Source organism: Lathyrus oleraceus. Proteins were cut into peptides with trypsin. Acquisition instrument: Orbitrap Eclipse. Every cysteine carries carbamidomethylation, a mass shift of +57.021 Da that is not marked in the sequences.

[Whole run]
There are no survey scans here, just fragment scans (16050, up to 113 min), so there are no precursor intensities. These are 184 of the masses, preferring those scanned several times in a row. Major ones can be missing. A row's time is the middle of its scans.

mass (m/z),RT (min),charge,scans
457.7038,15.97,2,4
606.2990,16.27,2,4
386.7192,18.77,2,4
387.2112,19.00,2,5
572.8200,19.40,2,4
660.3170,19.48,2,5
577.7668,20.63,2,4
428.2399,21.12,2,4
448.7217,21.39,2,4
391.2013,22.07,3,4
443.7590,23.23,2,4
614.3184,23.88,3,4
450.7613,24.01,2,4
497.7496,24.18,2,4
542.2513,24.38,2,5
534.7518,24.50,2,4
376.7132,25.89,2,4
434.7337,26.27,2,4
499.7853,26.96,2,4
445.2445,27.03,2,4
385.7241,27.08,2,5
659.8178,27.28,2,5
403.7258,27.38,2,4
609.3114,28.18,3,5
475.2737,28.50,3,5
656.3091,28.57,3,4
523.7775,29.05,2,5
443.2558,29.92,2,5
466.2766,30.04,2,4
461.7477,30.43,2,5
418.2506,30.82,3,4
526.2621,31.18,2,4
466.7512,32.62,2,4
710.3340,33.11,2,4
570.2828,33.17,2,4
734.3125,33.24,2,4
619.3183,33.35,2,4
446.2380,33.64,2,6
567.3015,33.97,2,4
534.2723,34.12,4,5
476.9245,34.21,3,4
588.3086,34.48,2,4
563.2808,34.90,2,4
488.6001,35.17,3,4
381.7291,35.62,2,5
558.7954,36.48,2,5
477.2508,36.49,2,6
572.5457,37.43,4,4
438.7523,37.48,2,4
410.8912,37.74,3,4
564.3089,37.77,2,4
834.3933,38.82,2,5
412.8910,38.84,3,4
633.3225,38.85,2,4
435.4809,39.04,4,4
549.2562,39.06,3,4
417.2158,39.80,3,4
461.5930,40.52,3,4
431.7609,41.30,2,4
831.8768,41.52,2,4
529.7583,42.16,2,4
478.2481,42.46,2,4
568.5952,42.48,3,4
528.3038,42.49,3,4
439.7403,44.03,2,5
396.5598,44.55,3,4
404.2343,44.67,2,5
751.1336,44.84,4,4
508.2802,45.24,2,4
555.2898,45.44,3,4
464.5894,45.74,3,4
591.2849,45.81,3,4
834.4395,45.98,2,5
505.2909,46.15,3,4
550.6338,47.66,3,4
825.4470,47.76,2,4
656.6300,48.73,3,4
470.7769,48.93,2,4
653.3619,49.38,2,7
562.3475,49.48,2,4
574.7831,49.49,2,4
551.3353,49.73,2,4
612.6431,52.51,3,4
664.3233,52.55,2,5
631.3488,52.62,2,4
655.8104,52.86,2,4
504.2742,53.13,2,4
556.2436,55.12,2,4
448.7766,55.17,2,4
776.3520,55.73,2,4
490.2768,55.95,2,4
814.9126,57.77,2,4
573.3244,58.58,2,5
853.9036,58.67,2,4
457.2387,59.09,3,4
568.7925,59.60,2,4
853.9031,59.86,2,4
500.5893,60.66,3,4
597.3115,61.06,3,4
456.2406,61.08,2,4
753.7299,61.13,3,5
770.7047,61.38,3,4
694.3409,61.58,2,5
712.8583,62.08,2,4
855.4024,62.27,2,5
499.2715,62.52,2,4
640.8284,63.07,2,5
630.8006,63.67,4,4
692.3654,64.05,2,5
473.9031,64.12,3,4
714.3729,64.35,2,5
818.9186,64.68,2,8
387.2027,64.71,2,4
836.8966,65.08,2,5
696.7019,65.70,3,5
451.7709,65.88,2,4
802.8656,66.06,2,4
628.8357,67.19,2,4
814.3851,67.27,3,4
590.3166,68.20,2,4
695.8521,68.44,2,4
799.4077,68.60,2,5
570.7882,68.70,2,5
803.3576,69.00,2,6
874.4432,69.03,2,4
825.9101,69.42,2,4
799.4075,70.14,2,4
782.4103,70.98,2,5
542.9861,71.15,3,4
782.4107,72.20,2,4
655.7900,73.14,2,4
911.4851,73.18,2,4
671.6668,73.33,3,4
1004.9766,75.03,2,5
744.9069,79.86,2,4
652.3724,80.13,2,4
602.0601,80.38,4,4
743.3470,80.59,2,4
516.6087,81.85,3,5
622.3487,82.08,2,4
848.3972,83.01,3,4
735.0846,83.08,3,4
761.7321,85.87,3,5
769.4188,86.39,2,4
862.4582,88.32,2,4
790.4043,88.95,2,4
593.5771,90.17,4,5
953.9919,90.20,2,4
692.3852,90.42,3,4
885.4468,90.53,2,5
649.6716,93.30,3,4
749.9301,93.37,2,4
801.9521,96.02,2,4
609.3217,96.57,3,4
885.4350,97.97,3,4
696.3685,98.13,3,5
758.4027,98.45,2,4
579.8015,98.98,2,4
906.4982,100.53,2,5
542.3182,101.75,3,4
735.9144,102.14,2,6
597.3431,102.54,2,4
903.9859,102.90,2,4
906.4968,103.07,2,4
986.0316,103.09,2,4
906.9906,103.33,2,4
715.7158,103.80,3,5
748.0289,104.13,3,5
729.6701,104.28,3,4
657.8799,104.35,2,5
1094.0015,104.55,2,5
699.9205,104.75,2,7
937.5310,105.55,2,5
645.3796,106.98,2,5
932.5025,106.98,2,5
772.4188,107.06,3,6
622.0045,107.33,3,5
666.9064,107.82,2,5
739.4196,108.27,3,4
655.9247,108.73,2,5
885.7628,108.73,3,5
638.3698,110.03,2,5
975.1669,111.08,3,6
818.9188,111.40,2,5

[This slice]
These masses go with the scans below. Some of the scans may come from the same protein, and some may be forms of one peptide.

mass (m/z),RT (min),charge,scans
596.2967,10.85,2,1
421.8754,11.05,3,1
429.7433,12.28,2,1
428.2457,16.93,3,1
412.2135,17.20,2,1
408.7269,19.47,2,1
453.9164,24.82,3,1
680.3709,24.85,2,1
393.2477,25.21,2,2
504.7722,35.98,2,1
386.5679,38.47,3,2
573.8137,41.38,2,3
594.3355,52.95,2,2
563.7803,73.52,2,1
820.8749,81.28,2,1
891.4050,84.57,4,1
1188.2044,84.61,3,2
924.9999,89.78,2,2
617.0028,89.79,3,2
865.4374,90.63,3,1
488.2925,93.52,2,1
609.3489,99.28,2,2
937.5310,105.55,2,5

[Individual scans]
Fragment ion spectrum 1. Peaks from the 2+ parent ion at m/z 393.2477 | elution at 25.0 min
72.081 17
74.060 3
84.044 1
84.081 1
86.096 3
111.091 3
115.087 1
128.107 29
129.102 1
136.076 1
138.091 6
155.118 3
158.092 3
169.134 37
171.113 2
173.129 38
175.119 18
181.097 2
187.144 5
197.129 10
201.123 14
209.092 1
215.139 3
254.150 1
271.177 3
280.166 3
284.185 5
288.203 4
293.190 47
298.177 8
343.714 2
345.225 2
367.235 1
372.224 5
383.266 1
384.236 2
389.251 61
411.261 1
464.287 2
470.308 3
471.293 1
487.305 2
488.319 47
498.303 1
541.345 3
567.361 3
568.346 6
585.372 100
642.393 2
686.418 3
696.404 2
Fragment assignments: y5 = 585.372; y3 = 389.251; y5^2+ = 293.190; y4 = 488.319; a2 = 173.129; PV-28 internal = 169.134; y1 = 175.119; Imm-V = 72.081; b2 = 201.123; PV internal = 197.129; b3 = 298.177; y5-17 = 568.346; TI-28 internal = 187.144; y3-17 = 372.224; y5-18^2+ = 284.185; y2 = 288.203; TI internal = 215.139; b3-18 = 280.166; Imm-L/I = 86.096; y2-17 = 271.177; y6 = 686.418; y4-18 = 470.308; Imm-T = 74.060; y5-18 = 567.361; y1-17 = 158.092; y6^2+ = 343.714; y4-17 = 471.293; PVTI internal = 411.261
Leading candidate: VTPVTIR [99%]

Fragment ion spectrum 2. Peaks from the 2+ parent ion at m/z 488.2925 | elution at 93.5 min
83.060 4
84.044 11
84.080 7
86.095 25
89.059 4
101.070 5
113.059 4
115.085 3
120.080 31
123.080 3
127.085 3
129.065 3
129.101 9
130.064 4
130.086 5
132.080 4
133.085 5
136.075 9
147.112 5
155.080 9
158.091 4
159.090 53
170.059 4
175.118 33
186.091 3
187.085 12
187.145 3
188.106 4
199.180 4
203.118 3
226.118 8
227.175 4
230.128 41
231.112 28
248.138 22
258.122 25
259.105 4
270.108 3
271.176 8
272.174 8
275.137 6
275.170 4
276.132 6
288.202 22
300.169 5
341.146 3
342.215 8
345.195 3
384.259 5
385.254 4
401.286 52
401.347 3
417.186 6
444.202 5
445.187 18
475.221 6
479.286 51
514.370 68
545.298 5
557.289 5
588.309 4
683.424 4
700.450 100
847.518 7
Fragment assignments: y5 = 700.450; y4 = 514.370; Imm-W = 159.090; y3 = 401.286; p-18^2+ = 479.286; y1 = 175.118; Imm-F = 120.080; Imm-L/I = 86.095; b2-18 = 258.122; a2 = 248.138; y2 = 288.202; b3-17 = 445.187; Imm-Q-17 = 84.044; WL-28 internal = 272.174; y5-17^2+ = 342.215; y2-17 = 271.176; y6 = 847.518; b2 = 276.132; a1 = 101.070; WL internal = 300.169; b4-18 = 557.289; b3-18 = 444.202; y3-17 = 384.259; y1-17 = 158.091; b2-17 = 259.105; LL-28 internal = 199.180; LL internal = 227.175; y5-17 = 683.424
Leading candidate: QFWLLLR [99%]

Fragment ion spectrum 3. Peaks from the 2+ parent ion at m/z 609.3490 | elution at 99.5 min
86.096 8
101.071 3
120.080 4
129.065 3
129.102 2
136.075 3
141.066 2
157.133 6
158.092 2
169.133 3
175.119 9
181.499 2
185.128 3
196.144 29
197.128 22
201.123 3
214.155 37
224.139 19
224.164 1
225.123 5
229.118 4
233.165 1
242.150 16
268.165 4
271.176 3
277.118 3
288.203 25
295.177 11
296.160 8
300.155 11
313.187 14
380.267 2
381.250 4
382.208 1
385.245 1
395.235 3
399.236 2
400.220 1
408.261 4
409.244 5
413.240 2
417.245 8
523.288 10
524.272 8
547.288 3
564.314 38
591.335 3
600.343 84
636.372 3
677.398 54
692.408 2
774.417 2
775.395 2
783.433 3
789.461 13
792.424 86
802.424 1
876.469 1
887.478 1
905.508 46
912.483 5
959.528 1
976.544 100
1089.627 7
Fragment assignments: y8 = 976.544; y6 = 792.424; p-18^2+ = 600.343; y5 = 677.398; y7 = 905.508; y4 = 564.314; a2 = 214.155; y2 = 288.203; b2-18 = 224.139; b2 = 242.150; b3 = 313.187; ALD internal = 300.155; b3-18 = 295.177; b5-18 = 523.288; y1 = 175.119; y3 = 417.245; b5-17 = 524.272; b3-17 = 296.160; Imm-L/I = 86.096; y9 = 1089.627; LA-28 internal = 157.133; b2-17 = 225.123; b8-18 = 912.483; b4-17 = 409.244; b4-18 = 408.261; Imm-F = 120.080; LD internal = 229.118; FE internal = 277.118; LD-28 internal = 201.123; b6-18 = 636.372; y4-17 = 547.288; y2-17 = 271.176; a1 = 101.071; LA internal = 185.128; b7-18 = 783.433; y6-18 = 774.417; y6-17 = 775.395; y1-17 = 158.092; LALD internal = 413.240; y3-18 = 399.236; y3-17 = 400.220
Leading candidate: QLALDIFELR [99%]

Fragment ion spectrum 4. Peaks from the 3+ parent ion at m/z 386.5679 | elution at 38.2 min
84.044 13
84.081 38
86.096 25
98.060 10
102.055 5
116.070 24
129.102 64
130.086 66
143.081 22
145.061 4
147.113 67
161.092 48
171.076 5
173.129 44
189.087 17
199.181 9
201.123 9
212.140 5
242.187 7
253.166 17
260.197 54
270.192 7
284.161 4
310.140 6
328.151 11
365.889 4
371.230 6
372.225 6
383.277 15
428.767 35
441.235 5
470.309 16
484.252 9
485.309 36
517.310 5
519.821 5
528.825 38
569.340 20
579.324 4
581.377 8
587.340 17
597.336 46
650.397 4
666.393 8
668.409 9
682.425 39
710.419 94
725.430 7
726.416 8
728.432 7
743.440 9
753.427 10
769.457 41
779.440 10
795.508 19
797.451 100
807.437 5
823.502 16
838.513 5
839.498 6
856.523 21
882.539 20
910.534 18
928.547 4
Fragment assignments: y1 = 147.113; y1-17 = 130.086; y1-18 = 129.102; y2 = 260.197; a2 = 161.092; SL-28 internal = 173.129; b7 = 769.457; Imm-K-17 = 84.081; y9^2+ = 528.825; y8^2+ = 485.309; y7^2+ = 428.767; Imm-L/I = 86.096; y7 = 856.523; y5 = 587.340; b2 = 189.087; SLLR internal = 470.309; LLR internal = 383.277; Imm-E-18 = 84.044; PTE internal = 328.151; b6 = 668.409; SL internal = 201.123; y6 = 743.440; RPTE internal = 484.252; y6-17 = 726.416; y2-18 = 242.187; LR internal = 270.192; y6-18 = 725.430; y6^2+ = 372.225; PTE-18 internal = 310.140; y7-17 = 839.498; y3-18 = 371.230; PTEL internal = 441.235; Imm-E = 102.055; b2-18 = 171.076; y7-18 = 838.513; y9-18^2+ = 519.821; b3-18 = 284.161; b6-18 = 650.397
Leading candidate: TSLLRPTELK [99%]

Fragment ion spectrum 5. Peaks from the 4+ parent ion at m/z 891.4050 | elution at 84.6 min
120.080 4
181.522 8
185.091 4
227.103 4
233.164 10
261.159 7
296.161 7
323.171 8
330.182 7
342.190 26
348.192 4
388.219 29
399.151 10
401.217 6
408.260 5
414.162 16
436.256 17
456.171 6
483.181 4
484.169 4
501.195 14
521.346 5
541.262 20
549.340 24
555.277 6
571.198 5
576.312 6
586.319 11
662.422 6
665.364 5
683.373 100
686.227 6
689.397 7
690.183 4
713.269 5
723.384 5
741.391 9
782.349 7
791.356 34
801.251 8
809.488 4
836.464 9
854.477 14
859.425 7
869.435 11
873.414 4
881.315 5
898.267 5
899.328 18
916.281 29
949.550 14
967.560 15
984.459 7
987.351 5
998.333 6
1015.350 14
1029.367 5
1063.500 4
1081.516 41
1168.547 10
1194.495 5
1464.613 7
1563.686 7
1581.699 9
Fragment assignments: y7 = 683.373; y11 = 1081.516; y16^2+ = 791.356; y4 = 388.219; y7^2+ = 342.190; PGPALL internal = 549.340; y11^2+ = 541.262; PGPAL internal = 436.256; PSND internal = 414.162; b10 = 967.560; b9 = 854.477; b10-18 = 949.550; PSNDS internal = 501.195; y6 = 586.319; y9 = 869.435; y12 = 1168.547; a2 = 233.164; PDGE internal = 399.151; b9-18 = 836.464; y16 = 1581.699; b8 = 741.391; APGP internal = 323.171; y16-18^2+ = 782.349; y10 = 984.459; b2 = 261.159; b3-18 = 330.182; y16-18 = 1563.686; PPT internal = 296.161; PEND internal = 456.171; b4-18 = 401.217; PENDDD internal = 686.227; b8-18 = 723.384; PENDD internal = 571.198; y7-18 = 665.364; b3 = 348.192; y11-18 = 1063.500; PE internal = 227.103; Imm-F = 120.080; PS internal = 185.091
Leading candidate: IFSAPGPALLPENDDDDDVPSNDSPDGEPPTPSGK [90%]

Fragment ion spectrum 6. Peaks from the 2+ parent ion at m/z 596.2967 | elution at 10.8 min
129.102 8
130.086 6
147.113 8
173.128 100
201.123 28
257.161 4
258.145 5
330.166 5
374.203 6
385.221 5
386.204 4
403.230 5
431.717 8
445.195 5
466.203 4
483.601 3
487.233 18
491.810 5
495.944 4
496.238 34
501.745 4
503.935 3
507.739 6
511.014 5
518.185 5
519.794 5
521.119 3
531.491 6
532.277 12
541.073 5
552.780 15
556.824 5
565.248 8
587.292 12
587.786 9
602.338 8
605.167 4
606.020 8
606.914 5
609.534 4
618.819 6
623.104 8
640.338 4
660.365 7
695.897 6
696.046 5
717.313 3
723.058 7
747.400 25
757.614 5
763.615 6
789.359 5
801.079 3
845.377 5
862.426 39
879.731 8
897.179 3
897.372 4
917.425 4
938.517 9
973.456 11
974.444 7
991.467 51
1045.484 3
Fragment assignments: a2 = 173.128; y8 = 991.467; y7 = 862.426; y8^2+ = 496.238; b2 = 201.123; y6 = 747.400; y8-18^2+ = 487.233; y9^2+ = 552.780; p-18^2+ = 587.292; y4 = 532.277; y8-18 = 973.456; p-17^2+ = 587.786; y1-18 = 129.102; y1 = 147.113; y7^2+ = 431.717; y8-17 = 974.444; y5 = 660.365; y6^2+ = 374.203; y1-17 = 130.086; y2-17 = 258.145; b3 = 330.166; y3 = 403.230; y3-18 = 385.221; b4 = 445.195; b7 = 789.359; y3-17 = 386.204; b8 = 917.425; y2-18 = 257.161; b9 = 1045.484
Leading candidate: SLEDSKEQQK [99%]

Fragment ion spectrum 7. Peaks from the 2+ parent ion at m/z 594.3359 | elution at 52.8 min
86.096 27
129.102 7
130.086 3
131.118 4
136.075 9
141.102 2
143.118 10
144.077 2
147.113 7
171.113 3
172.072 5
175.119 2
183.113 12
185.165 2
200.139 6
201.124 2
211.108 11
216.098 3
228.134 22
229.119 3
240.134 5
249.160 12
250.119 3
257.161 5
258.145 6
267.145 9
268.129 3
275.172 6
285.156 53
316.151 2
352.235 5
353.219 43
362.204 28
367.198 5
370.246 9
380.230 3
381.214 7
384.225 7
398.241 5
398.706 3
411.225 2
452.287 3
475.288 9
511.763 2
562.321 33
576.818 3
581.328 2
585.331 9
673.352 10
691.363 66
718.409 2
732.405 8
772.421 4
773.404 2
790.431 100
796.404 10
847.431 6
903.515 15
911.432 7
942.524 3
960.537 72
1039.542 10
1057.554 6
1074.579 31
Fragment assignments: y7 = 790.431; y9 = 960.537; y6 = 691.363; b3 = 285.156; y5 = 562.321; y10 = 1074.579; y3 = 362.204; Imm-L/I = 86.096; b2 = 228.134; y8 = 903.515; SL-18 internal = 183.113; b2-17 = 211.108; y6-18 = 673.352; GL-28 internal = 143.118; b3-18 = 267.145; p-18^2+ = 585.331; y4 = 475.288; a4 = 370.246; y1-18 = 129.102; NGLV internal = 384.225; b4-17 = 381.214; y1 = 147.113; y2 = 275.172; a2 = 200.139; y2-17 = 258.145; y10-17 = 1057.554; NG internal = 172.072; a3 = 257.161; b4 = 398.241; y7-18 = 772.421; b3-17 = 268.129; y1-17 = 130.086; b4-18 = 380.230; VE internal = 229.119; SQ internal = 216.098; y9-18 = 942.524; GL internal = 171.113; SL internal = 201.124; NG-28 internal = 144.077; y7-17 = 773.404; VES internal = 316.151
Leading candidate: INGLVESLSQK [99%]

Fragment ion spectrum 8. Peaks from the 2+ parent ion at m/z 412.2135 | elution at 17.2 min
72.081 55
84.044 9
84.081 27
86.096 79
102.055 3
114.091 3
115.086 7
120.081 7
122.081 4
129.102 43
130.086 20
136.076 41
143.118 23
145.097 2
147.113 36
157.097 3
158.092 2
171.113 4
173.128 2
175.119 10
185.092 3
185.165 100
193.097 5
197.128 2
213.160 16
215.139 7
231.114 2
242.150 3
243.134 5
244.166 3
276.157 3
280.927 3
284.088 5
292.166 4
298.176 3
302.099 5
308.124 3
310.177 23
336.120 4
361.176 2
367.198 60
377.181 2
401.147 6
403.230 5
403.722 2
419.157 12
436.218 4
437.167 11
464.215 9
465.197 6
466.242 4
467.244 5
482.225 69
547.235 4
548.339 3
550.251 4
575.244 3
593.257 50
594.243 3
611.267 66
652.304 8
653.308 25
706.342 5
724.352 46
Fragment assignments: a2 = 185.165; Imm-L/I = 86.096; y4 = 482.225; y5 = 611.267; y3 = 367.198; Imm-V = 72.081; y5-18 = 593.257; y6 = 724.352; y1-18 = 129.102; Imm-Y = 136.076; y1 = 147.113; Imm-K-17 = 84.081; y2 = 310.177; y1-17 = 130.086; b2 = 213.160; y4-18 = 464.215; Imm-E-18 = 84.044; LE-28 internal = 215.139; y4-17 = 465.197; LE internal = 243.134; EN[Deamidated]G-18 internal = 284.088; y6-18 = 706.342; EN[Deamidated]G internal = 302.099; y2-18 = 292.166; N[Deamidated]GY internal = 336.120; Imm-E = 102.055; y5-17 = 594.243
Leading candidate: VLEN[Deamidated]GYK [99%]

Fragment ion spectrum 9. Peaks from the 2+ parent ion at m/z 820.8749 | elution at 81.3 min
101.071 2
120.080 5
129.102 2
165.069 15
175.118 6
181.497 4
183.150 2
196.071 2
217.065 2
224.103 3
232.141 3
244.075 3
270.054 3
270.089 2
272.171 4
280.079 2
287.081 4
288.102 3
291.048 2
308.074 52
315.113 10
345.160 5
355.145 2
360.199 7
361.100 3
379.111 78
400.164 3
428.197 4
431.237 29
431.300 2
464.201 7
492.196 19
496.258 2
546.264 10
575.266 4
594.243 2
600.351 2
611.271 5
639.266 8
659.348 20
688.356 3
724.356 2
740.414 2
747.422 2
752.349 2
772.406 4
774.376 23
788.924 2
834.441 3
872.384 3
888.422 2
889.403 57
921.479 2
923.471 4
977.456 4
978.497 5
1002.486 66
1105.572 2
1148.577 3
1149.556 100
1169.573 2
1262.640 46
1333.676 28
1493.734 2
Fragment assignments: no assignments
Leading candidate: unidentified

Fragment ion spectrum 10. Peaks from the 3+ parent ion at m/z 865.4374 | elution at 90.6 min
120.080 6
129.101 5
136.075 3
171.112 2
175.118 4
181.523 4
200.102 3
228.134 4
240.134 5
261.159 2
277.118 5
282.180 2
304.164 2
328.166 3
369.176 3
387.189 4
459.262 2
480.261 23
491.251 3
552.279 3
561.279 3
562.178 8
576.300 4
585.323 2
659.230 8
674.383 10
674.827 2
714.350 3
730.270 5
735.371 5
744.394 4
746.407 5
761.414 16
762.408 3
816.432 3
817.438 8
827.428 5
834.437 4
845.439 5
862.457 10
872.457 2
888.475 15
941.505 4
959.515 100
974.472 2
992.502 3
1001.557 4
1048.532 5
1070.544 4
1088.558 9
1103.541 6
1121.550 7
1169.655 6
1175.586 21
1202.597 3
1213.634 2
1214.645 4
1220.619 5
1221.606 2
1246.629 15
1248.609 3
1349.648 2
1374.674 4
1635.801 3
Fragment assignments: y9 = 959.515; y9^2+ = 480.261; y11 = 1175.586; y7 = 761.414; y12 = 1246.629; y6 = 674.383; y8 = 862.457; y10 = 1088.558; b9 = 1121.550; b9-18 = 1103.541; Imm-F = 120.080; b7 = 845.439; b2-18 = 240.134; b7-18 = 827.428; FE internal = 277.118; b10 = 1220.619; PFTLFE internal = 735.371; b3 = 387.189; y9-18 = 941.505; y13 = 1374.674; y10-18 = 1070.544; y7-17 = 744.394; VQ internal = 228.134; y1 = 175.118; b14 = 1635.801; b10-18 = 1202.597; b6-18 = 714.350; QA internal = 200.102; b3-18 = 369.176; b8 = 992.502; b9^2+ = 561.279; b9-18^2+ = 552.279; TLFE internal = 491.251; LF internal = 261.159; y2 = 304.164; PFTL internal = 459.262
Leading candidate: EKEPFTLFEVQASEPTSGSLLER [99%]

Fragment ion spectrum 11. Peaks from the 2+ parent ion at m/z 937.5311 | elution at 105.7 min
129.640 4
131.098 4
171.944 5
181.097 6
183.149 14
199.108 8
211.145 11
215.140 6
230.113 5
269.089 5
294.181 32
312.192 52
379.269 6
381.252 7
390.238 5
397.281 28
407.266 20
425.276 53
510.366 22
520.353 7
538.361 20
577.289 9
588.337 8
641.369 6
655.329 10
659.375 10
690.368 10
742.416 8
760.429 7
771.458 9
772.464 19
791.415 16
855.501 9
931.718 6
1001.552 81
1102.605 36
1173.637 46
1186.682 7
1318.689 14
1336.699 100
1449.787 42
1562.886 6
Fragment assignments: y12 = 1336.699; y9 = 1001.552; b4 = 425.276; b3 = 312.192; y11 = 1173.637; y13 = 1449.787; y10 = 1102.605; b3-18 = 294.181; a4 = 397.281; a5 = 510.366; b5 = 538.361; b4-18 = 407.266; b7 = 772.464; y7 = 791.415; a2 = 183.149; y12-18 = 1318.689; b2 = 211.145; y6 = 690.368; PTIIYA internal = 659.375; PITLDD internal = 655.329; y5 = 577.289; b8-18 = 855.501; PT internal = 199.108; PTIIY internal = 588.337; b5-18 = 520.353; TI internal = 215.140; PT-18 internal = 181.097; IIY internal = 390.238
Leading candidate: LPTIIYATPITLDDLSK [99%]

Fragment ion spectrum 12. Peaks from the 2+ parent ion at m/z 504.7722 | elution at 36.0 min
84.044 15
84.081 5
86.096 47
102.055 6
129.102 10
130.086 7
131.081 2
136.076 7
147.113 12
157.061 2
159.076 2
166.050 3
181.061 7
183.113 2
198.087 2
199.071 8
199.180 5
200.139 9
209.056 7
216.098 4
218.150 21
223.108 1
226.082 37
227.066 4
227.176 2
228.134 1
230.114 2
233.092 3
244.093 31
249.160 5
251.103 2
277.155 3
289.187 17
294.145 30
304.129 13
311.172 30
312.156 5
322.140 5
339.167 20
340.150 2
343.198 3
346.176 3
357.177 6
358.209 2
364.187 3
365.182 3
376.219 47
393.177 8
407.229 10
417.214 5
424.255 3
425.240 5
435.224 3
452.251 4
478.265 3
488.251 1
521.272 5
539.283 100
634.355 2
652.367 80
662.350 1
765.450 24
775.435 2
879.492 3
Fragment assignments: y5 = 539.283; y6 = 652.367; Imm-L/I = 86.096; y4 = 376.219; b2-18 = 226.082; b2 = 244.093; y7 = 765.450; y2 = 218.150; b3-18 = 339.167; y3 = 289.187; Imm-E-18 = 84.044; YSA-18 internal = 304.129; y1 = 147.113; y1-18 = 129.102; y2-18 = 200.139; YSAA internal = 393.177; Imm-Y = 136.076; y1-17 = 130.086; a1 = 102.055; b3 = 357.177; y5-18 = 521.272; Imm-K-17 = 84.081; IL-28 internal = 199.180; LY-28 internal = 249.160; YSA internal = 322.140; b4-18 = 452.251; a2 = 216.098; b2-17 = 227.066; LY internal = 277.155; LYS internal = 364.187; LYSA internal = 435.224; YS-18 internal = 233.092; LYS-18 internal = 346.176; y8 = 879.492; IL internal = 227.176; SAA internal = 230.114; y6-18 = 634.355; y4-18 = 358.209; SA internal = 159.076; YS internal = 251.103; b3-17 = 340.150; SA-28 internal = 131.081; NI internal = 228.134; YS-28 internal = 223.108
Leading candidate: ENILYSAAK [99%]

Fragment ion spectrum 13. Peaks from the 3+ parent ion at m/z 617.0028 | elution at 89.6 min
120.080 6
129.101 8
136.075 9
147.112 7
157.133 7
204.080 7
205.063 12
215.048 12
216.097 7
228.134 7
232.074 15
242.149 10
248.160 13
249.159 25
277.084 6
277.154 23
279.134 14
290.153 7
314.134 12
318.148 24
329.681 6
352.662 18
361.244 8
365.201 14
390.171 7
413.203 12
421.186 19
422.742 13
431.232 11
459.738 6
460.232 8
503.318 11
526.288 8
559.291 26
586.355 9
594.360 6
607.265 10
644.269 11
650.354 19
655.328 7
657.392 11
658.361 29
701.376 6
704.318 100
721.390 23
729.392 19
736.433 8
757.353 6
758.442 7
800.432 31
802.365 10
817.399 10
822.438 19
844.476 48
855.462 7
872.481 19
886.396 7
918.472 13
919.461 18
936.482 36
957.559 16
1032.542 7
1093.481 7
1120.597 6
Fragment assignments: y9 = 936.482; b8 = 800.432; b6 = 658.361; b5 = 559.291; b3 = 318.148; y7 = 721.390; b7 = 729.392; y8 = 822.438; y9-64 = 872.481; y6 = 650.354; y9-17 = 919.461; y9-18 = 918.472; y2 = 248.160; b2 = 205.063; b4 = 431.232; y5 = 503.318; y7-64 = 657.392; VAA internal = 242.149; y6-64 = 586.355; y9-17^2+ = 460.232; y1-18 = 129.101; b8-64 = 736.433; y3 = 361.244; y8-64 = 758.442; y1 = 147.112; a3 = 290.153; y10-17 = 1032.542; y14-17^2+ = 701.376; y9-18^2+ = 459.738; y11 = 1120.597; b6-64 = 594.360
Leading candidate: M[Oxidation]GLLQVAAINTAM[Oxidation]AALTK [99%]

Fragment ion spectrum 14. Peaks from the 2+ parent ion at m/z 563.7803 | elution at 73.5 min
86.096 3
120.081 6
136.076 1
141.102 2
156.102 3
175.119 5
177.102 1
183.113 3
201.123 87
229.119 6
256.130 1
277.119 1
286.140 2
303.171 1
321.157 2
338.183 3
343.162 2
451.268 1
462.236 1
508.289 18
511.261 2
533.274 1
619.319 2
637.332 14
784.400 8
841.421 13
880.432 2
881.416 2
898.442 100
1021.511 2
Fragment assignments: y8 = 898.442; a2 = 201.123; y4 = 508.289; y5 = 637.332; y7 = 841.421; y6 = 784.400; b2 = 229.119; Imm-F = 120.081; y1 = 175.119; Imm-L/I = 86.096; y2 = 338.183; y2-17 = 321.157; b3 = 286.140; y8-17 = 881.416; b4 = 343.162; y5-18 = 619.319; y8-18 = 880.432; Imm-Y = 136.076; y3 = 451.268; FE internal = 277.119
Leading candidate: DIGGFEGLYR [99%]

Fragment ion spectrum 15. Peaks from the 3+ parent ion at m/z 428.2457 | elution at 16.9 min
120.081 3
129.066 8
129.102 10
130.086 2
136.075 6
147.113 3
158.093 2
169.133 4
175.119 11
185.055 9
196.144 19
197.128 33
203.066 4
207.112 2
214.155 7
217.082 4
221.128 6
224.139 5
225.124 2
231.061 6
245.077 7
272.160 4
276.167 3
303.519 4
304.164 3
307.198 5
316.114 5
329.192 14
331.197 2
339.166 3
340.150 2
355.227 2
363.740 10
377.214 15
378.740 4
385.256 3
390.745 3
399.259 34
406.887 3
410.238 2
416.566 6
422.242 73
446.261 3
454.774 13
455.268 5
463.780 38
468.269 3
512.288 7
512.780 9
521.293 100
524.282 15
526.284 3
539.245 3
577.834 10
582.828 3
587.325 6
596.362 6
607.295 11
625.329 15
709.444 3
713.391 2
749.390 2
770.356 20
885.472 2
Fragment assignments: y9^2+ = 521.293; p-18^3+ = 422.242; y8^2+ = 463.780; y7^2+ = 399.259; y3 = 329.192; y8-18^2+ = 454.774; y1 = 175.119; y10^2+ = 577.834; y6^2+ = 363.740; y9-17^2+ = 512.780; a2 = 214.155; DE internal = 245.077; y9-18^2+ = 512.288; y5-17 = 596.362; y5^2+ = 307.198; b2-18 = 224.139; DEA internal = 316.114; y8-17^2+ = 455.268; DE-28 internal = 217.082; b5-18 = 539.245; y4-17 = 468.269; b3-18 = 339.166; y6-17 = 709.444; y7-17^2+ = 390.745; b2-17 = 225.124; y1-17 = 158.093; b3-17 = 340.150; y6-17^2+ = 355.227
Leading candidate: QIDEALKRPGR [99%]

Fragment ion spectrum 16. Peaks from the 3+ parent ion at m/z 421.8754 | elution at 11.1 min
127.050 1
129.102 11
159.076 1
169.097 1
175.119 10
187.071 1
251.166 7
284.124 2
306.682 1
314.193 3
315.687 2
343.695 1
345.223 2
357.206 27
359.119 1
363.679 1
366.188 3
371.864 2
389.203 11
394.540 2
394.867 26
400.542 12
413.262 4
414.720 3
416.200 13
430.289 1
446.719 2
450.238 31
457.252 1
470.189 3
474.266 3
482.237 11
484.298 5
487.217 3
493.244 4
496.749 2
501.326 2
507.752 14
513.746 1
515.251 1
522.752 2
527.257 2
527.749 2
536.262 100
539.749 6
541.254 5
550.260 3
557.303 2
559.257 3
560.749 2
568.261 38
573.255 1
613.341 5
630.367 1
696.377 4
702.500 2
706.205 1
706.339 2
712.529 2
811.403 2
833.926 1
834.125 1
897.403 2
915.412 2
Fragment assignments: y10-64^2+ = 536.262; y10^2+ = 568.261; y8-64^2+ = 450.238; y6-64^2+ = 357.206; y9-64^2+ = 507.752; p-17^3+ = 416.200; p-64^3+ = 400.542; y8^2+ = 482.237; y6^2+ = 389.203; y1 = 175.119; y4^2+ = 251.166; y9^2+ = 539.749; y4-17 = 484.298; y5-17 = 613.341; y3-17 = 413.262; y2-17 = 314.193; b5 = 487.217; y10-18^2+ = 559.257; b5-17 = 470.189; y7-64^2+ = 414.720; b3-17 = 284.124; y4 = 501.326; y5^2+ = 315.687; y7^2+ = 446.719; b2-17 = 169.097; GDAD internal = 359.119; y5 = 630.367; y5-18^2+ = 306.682; y3 = 430.289
Leading candidate: KGDADM[Oxidation]EAVRR [99%]

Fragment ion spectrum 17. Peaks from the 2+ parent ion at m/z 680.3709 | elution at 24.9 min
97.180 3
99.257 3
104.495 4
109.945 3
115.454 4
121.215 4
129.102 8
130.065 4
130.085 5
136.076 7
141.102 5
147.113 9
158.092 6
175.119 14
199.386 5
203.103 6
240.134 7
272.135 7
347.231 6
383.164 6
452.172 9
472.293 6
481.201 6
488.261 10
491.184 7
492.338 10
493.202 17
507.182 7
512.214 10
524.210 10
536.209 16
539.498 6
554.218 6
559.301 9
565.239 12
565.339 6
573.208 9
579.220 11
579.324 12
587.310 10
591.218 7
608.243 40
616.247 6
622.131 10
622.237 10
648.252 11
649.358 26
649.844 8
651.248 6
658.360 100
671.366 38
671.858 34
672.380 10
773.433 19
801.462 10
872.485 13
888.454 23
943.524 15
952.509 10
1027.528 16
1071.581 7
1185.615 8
Fragment assignments: p-18^2+ = 671.366; p-17^2+ = 671.858; y8 = 888.454; y7 = 773.433; y9-17 = 1027.528; b9 = 943.524; y1 = 175.119; b8 = 872.485; y10^2+ = 579.324; y4 = 488.261; b5 = 587.310; y6 = 672.380; y5 = 559.301; b11 = 1185.615; y2-17 = 272.135; b10 = 1071.581; b4 = 472.293; b2 = 203.103; y1-17 = 158.092
Leading candidate: TTIRDTLAAQNR [99%]

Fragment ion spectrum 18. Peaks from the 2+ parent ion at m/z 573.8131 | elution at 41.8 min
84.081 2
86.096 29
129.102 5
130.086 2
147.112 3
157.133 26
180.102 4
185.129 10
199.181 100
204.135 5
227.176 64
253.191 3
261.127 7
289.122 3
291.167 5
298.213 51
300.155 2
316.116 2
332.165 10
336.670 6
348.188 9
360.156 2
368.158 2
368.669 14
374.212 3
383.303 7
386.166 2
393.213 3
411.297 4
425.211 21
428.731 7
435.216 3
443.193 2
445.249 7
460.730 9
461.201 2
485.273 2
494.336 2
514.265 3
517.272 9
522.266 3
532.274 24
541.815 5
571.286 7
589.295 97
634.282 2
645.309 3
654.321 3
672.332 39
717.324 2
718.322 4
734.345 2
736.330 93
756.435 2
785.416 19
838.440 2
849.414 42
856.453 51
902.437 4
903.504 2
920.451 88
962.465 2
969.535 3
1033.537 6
Fragment assignments: a2 = 199.181; y7 = 589.295; y8 = 736.330; y10 = 920.451; b2 = 227.176; b3 = 298.213; b9 = 856.453; y9 = 849.414; y8-64 = 672.332; Imm-L/I = 86.096; LA-28 internal = 157.133; y6 = 532.274; y9^2+ = 425.211; y9-64 = 785.416; y8^2+ = 368.669; LA internal = 185.129; AIM[Oxidation] internal = 332.165; y11^2+ = 517.272; y10^2+ = 460.730; y4 = 348.188; LAIM[Oxidation] internal = 445.249; a4 = 383.303; y10-64^2+ = 428.731; y7-18 = 571.286; IM[Oxidation] internal = 261.127; y8-64^2+ = 336.670; y11 = 1033.537; y3 = 291.167; y1-18 = 129.102; y2 = 204.135; p-64^2+ = 541.815; y8-18 = 718.322; b4 = 411.297; y10-18 = 902.437; y5 = 435.216; y11-64 = 969.535; y9-64^2+ = 393.213; y1 = 147.112; y6-18 = 514.265; y11-64^2+ = 485.273; y8-17^2+ = 360.156; b5-64 = 494.336; y1-17 = 130.086; Imm-K-17 = 84.081; PSGSG internal = 386.166
Leading candidate: LLAIM[Oxidation]GPSGSGK [99%]

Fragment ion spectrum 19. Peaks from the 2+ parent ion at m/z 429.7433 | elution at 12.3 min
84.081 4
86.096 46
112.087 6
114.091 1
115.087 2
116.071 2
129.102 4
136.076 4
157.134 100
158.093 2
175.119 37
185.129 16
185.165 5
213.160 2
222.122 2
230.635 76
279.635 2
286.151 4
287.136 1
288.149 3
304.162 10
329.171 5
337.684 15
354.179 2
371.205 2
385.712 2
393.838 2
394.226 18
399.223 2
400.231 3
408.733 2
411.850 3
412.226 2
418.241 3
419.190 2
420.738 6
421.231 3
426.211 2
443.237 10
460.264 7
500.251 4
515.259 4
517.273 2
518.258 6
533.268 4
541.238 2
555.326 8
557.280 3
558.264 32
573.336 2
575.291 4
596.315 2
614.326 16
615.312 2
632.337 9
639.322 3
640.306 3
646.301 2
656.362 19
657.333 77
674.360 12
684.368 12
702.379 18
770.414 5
Fragment assignments: a2 = 157.134; y5-17 = 657.333; Imm-L/I = 86.096; y1 = 175.119; y4-17 = 558.264; y6^2+ = 394.226; b2 = 185.129; y5^2+ = 337.684; y5 = 674.360; b6 = 684.368; y3-17 = 443.237; y2 = 304.162; b5 = 555.326; y3 = 460.264; p-18^2+ = 420.738; Imm-R-17 = 112.087; IV-28 internal = 185.165; y6-17 = 770.414; y5-17^2+ = 329.171; y4 = 575.291; VDRE internal = 500.251; y2-18 = 286.151; p-17^2+ = 421.231; y4^2+ = 288.149; y4-18 = 557.280; y6-17^2+ = 385.712; VDR internal = 371.205; y1-17 = 158.093; b4 = 399.223; IV internal = 213.160; y4-17^2+ = 279.635; y2-17 = 287.136
Leading candidate: AIVDRER [99%]

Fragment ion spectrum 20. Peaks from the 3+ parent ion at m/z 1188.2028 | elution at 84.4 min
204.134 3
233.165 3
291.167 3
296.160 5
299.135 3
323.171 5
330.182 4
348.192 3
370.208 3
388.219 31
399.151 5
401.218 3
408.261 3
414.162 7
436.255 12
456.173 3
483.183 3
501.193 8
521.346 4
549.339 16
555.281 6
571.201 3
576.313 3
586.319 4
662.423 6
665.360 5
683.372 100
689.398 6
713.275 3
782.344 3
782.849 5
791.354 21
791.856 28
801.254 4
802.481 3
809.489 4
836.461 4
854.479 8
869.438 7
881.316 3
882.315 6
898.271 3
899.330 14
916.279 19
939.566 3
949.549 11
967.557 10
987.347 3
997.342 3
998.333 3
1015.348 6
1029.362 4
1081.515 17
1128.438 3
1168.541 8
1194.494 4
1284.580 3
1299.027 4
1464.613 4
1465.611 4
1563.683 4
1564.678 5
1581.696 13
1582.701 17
Same neutral mass as scan 5, at another charge and at about the same time. The peaks in common include that scan's y4, y6, y7, y9, y11, y12, y16 and y16^2+.
Fragment assignments: y7 = 683.372; y4 = 388.219; y16^2+ 13C = 791.856; y16^2+ = 791.354; y16 13C = 1582.701; y11 = 1081.515; PGPALL internal = 549.339; y16 = 1581.696; PGPAL internal = 436.255; b10-18 = 949.549; b10 = 967.557; PSNDS internal = 501.193; b9 = 854.479; y12 = 1168.541; y9 = 869.438; PSND internal = 414.162; y16-17 = 1564.678; y7-18 = 665.360; y16-17^2+ = 782.849; PPT internal = 296.160; APGP internal = 323.171; PDGE internal = 399.151; y6 = 586.319; b3-18 = 330.182; y16-18 = 1563.683; b9-18 = 836.461; b4-18 = 401.218; a2 = 233.165; PEND internal = 456.173; PENDD internal = 571.201; y2 = 204.134; y16-18^2+ = 782.344; y3 = 291.167; PSN internal = 299.135; y4-18 = 370.208; b3 = 348.192; a10 = 939.566
Leading candidate: IFSAPGPALLPENDDDDDVPSNDSPDGEPPTPSGK [90%]

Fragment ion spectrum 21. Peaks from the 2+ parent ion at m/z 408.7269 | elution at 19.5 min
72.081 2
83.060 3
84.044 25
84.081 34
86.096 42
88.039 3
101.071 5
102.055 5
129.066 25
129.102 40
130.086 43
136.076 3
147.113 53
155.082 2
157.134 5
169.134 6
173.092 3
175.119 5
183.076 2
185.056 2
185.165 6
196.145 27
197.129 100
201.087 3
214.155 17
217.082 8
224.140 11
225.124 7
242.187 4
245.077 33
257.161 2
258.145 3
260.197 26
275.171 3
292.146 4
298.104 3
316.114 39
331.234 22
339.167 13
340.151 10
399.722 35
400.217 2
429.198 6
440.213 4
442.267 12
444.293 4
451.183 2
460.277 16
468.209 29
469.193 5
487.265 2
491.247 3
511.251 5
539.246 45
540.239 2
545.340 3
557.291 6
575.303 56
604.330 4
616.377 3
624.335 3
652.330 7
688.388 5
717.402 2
Fragment assignments: y5 = 575.303; y1 = 147.113; b5-18 = 539.246; y1-17 = 130.086; Imm-L/I = 86.096; y1-18 = 129.102; DEA internal = 316.114; p-18^2+ = 399.722; Imm-K-17 = 84.081; DE internal = 245.077; b4-18 = 468.209; y2 = 260.197; Imm-E-18 = 84.044; y3 = 331.234; a2 = 214.155; y4 = 460.277; b3-18 = 339.167; y4-18 = 442.267; b2-18 = 224.140; b3-17 = 340.151; DE-28 internal = 217.082; b2-17 = 225.124; b6-18 = 652.330; y5-18 = 557.291; IDEA internal = 429.198; y6 = 688.388; b4-17 = 469.193; Imm-E = 102.055; a1 = 101.071; y2-18 = 242.187; Imm-D = 88.039; EA internal = 201.087; EA-28 internal = 173.092; DEA-18 internal = 298.104; p-17^2+ = 400.217; EA-18 internal = 183.076
Leading candidate: QIDEALK [98%]

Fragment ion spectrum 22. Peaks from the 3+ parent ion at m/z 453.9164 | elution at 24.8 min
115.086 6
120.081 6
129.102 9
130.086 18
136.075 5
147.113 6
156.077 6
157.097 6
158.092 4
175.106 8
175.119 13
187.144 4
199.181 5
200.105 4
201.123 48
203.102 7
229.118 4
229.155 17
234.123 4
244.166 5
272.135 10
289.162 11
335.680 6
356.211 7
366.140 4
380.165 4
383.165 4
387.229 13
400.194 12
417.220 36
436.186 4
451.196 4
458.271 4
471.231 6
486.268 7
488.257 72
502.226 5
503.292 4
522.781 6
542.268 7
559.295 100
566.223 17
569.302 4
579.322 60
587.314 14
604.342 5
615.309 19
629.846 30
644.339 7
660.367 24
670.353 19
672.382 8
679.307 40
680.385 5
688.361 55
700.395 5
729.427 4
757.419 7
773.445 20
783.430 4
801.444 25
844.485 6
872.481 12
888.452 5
Same neutral mass as scan 17, in a different charge state and at about the same time. The peaks in common include scan 17's b5, b8, y1, y4, y5, y6, y8 and y10^2+.
Fragment assignments: y5 = 559.295; y4 = 488.257; y10^2+ = 579.322; b6 = 688.361; y3 = 417.220; y11^2+ = 629.846; b7 = 801.444; a6 = 660.367; b6-18 = 670.353; b5 = 587.314; y1 = 175.119; y3-17 = 400.194; b8 = 872.481; y2 = 289.162; y2-17 = 272.135; y6 = 672.382; a2 = 175.106; b2 = 203.102; TIRD internal = 486.268; y5-17 = 542.268; y4-17 = 471.231; y9^2+ = 522.781; a8 = 844.485; b6-18^2+ = 335.680; y8 = 888.452; b5-18 = 569.302; AQ internal = 200.105; y1-17 = 158.092; b7-18 = 783.430
Leading candidate: TTIRDTLAAQNR [99%]

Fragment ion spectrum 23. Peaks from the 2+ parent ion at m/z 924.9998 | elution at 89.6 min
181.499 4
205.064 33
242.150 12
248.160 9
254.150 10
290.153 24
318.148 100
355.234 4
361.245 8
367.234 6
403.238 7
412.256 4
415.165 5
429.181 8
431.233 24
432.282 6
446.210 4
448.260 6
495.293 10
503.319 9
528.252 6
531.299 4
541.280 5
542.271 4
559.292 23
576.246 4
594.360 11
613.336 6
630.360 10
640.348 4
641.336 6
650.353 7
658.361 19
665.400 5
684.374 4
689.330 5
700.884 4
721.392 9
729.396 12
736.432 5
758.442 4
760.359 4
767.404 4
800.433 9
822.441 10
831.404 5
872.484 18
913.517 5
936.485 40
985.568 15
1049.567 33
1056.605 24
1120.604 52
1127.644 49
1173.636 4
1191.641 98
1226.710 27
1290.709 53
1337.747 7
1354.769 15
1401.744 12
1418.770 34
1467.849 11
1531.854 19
Same neutral mass as scan 13, at another charge and at about the same time. The peaks in common include scan 13's y2, y3, y5, y6, y7, y8, y9 and y11.
Fragment assignments: b3 = 318.148; y12 = 1191.641; y13 = 1290.709; y11 = 1120.604; y12-64 = 1127.644; y9 = 936.485; y14 = 1418.770; y10 = 1049.567; b2 = 205.064; y13-64 = 1226.710; a3 = 290.153; b4 = 431.233; y11-64 = 1056.605; b5 = 559.292; b6 = 658.361; y15 = 1531.854; y9-64 = 872.484; y10-64 = 985.568; y14-64 = 1354.769; LQ internal = 242.150; y14-17 = 1401.744; b7 = 729.396; y15-64 = 1467.849; b6-64 = 594.360; b5-64 = 495.293; y8 = 822.441; b3-64 = 254.150; b8 = 800.433; y2 = 248.160; y5 = 503.319; y7 = 721.392; y3 = 361.245; y6 = 650.353; a4 = 403.238; y4 = 432.282; b4-64 = 367.234; b6-17 = 641.336; b9 = 913.517; b7-64 = 665.400; b8-64 = 736.432; b5-18 = 541.280; a5 = 531.299; y12-18 = 1173.636; LLQ internal = 355.234; y8-64 = 758.442; y14-18^2+ = 700.884; GLLQ internal = 412.256; b6-18 = 640.348
Leading candidate: M[Oxidation]GLLQVAAINTAM[Oxidation]AALTK [99%]

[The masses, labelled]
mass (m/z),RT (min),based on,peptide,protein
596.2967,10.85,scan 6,SLEDSKEQQK,Inactive ATP-dependent zinc metalloprotease FTSHI 5 (A0A9D4WB26)
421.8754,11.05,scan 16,KGDADM[Oxidation]EAVRR,Inactive ATP-dependent zinc metalloprotease FTSHI 5 (A0A9D4WB26)
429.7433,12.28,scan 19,AIVDRER,"Variant 2, ABC transporter G member 7 (A0A9D5AB04)"
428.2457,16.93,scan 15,QIDEALKRPGR,Inactive ATP-dependent zinc metalloprotease FTSHI 5 (A0A9D4WB26)
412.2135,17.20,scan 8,VLEN[Deamidated]GYK,3-deoxy-manno-octulosonate cytidylyltransferase (A0A9D5AMJ8)
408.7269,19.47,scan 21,QIDEALK,Inactive ATP-dependent zinc metalloprotease FTSHI 5 (A0A9D4WB26)
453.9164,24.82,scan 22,TTIRDTLAAQNR,"Variant 2, ABC transporter G member 7 (A0A9D5AB04)"
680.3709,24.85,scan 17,TTIRDTLAAQNR,"Variant 2, ABC transporter G member 7 (A0A9D5AB04)"
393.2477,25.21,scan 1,VTPVTIR,"Variant 2, ABC transporter G member 7 (A0A9D5AB04)"
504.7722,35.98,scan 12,ENILYSAAK,Inactive ATP-dependent zinc metalloprotease FTSHI 5 (A0A9D4WB26)
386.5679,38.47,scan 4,TSLLRPTELK,Inactive ATP-dependent zinc metalloprotease FTSHI 5 (A0A9D4WB26)
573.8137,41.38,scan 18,LLAIM[Oxidation]GPSGSGK,"Variant 2, ABC transporter G member 7 (A0A9D5AB04)"
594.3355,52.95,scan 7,INGLVESLSQK,"Variant 2, ABC transporter G member 7 (A0A9D5AB04)"
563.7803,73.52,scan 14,DIGGFEGLYR,Inactive ATP-dependent zinc metalloprotease FTSHI 5 (A0A9D4WB26)
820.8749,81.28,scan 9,unknown,-
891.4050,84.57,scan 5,IFSAPGPALLPENDDDDDVPSNDSPDGEPPTPSGK,"Variant 2, ABC transporter G member 7 (A0A9D5AB04)"
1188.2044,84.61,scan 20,IFSAPGPALLPENDDDDDVPSNDSPDGEPPTPSGK,"Variant 2, ABC transporter G member 7 (A0A9D5AB04)"
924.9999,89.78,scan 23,M[Oxidation]GLLQVAAINTAM[Oxidation]AALTK,"Variant 2, ABC transporter G member 7 (A0A9D5AB04)"
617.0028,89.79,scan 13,M[Oxidation]GLLQVAAINTAM[Oxidation]AALTK,"Variant 2, ABC transporter G member 7 (A0A9D5AB04)"
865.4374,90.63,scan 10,EKEPFTLFEVQASEPTSGSLLER,Inactive ATP-dependent zinc metalloprotease FTSHI 5 (A0A9D4WB26)
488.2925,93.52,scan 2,QFWLLLR,"Variant 2, ABC transporter G member 7 (A0A9D5AB04)"
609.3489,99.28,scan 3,QLALDIFELR,AT1G65230-like protein (A0A9D4XWK2)
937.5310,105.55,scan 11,LPTIIYATPITLDDLSK,"Variant 2, ABC transporter G member 7 (A0A9D5AB04)"

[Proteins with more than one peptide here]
- Scans 1, 2, 5, 7, 11, 13, 17, 18, 19, 20, 22 and 23: 9 peptides of Variant 2, ABC transporter G member 7 (KIW84_065945, A0A9D5AB04). These scans cover residues 122-163, 195-206, 438-465, 485-491, 536-553, 563-569 and 723-734 of its 818 residues.
- Scans 4, 6, 10, 12, 14, 15, 16 and 21: 8 peptides of Inactive ATP-dependent zinc metalloprotease FTSHI 5 (KIW84_063900, A0A9D4WB26). These scans cover residues 148-158, 355-364, 465-474, 839-849, 865-873, 893-902 and 1189-1211 of its 1222 residues.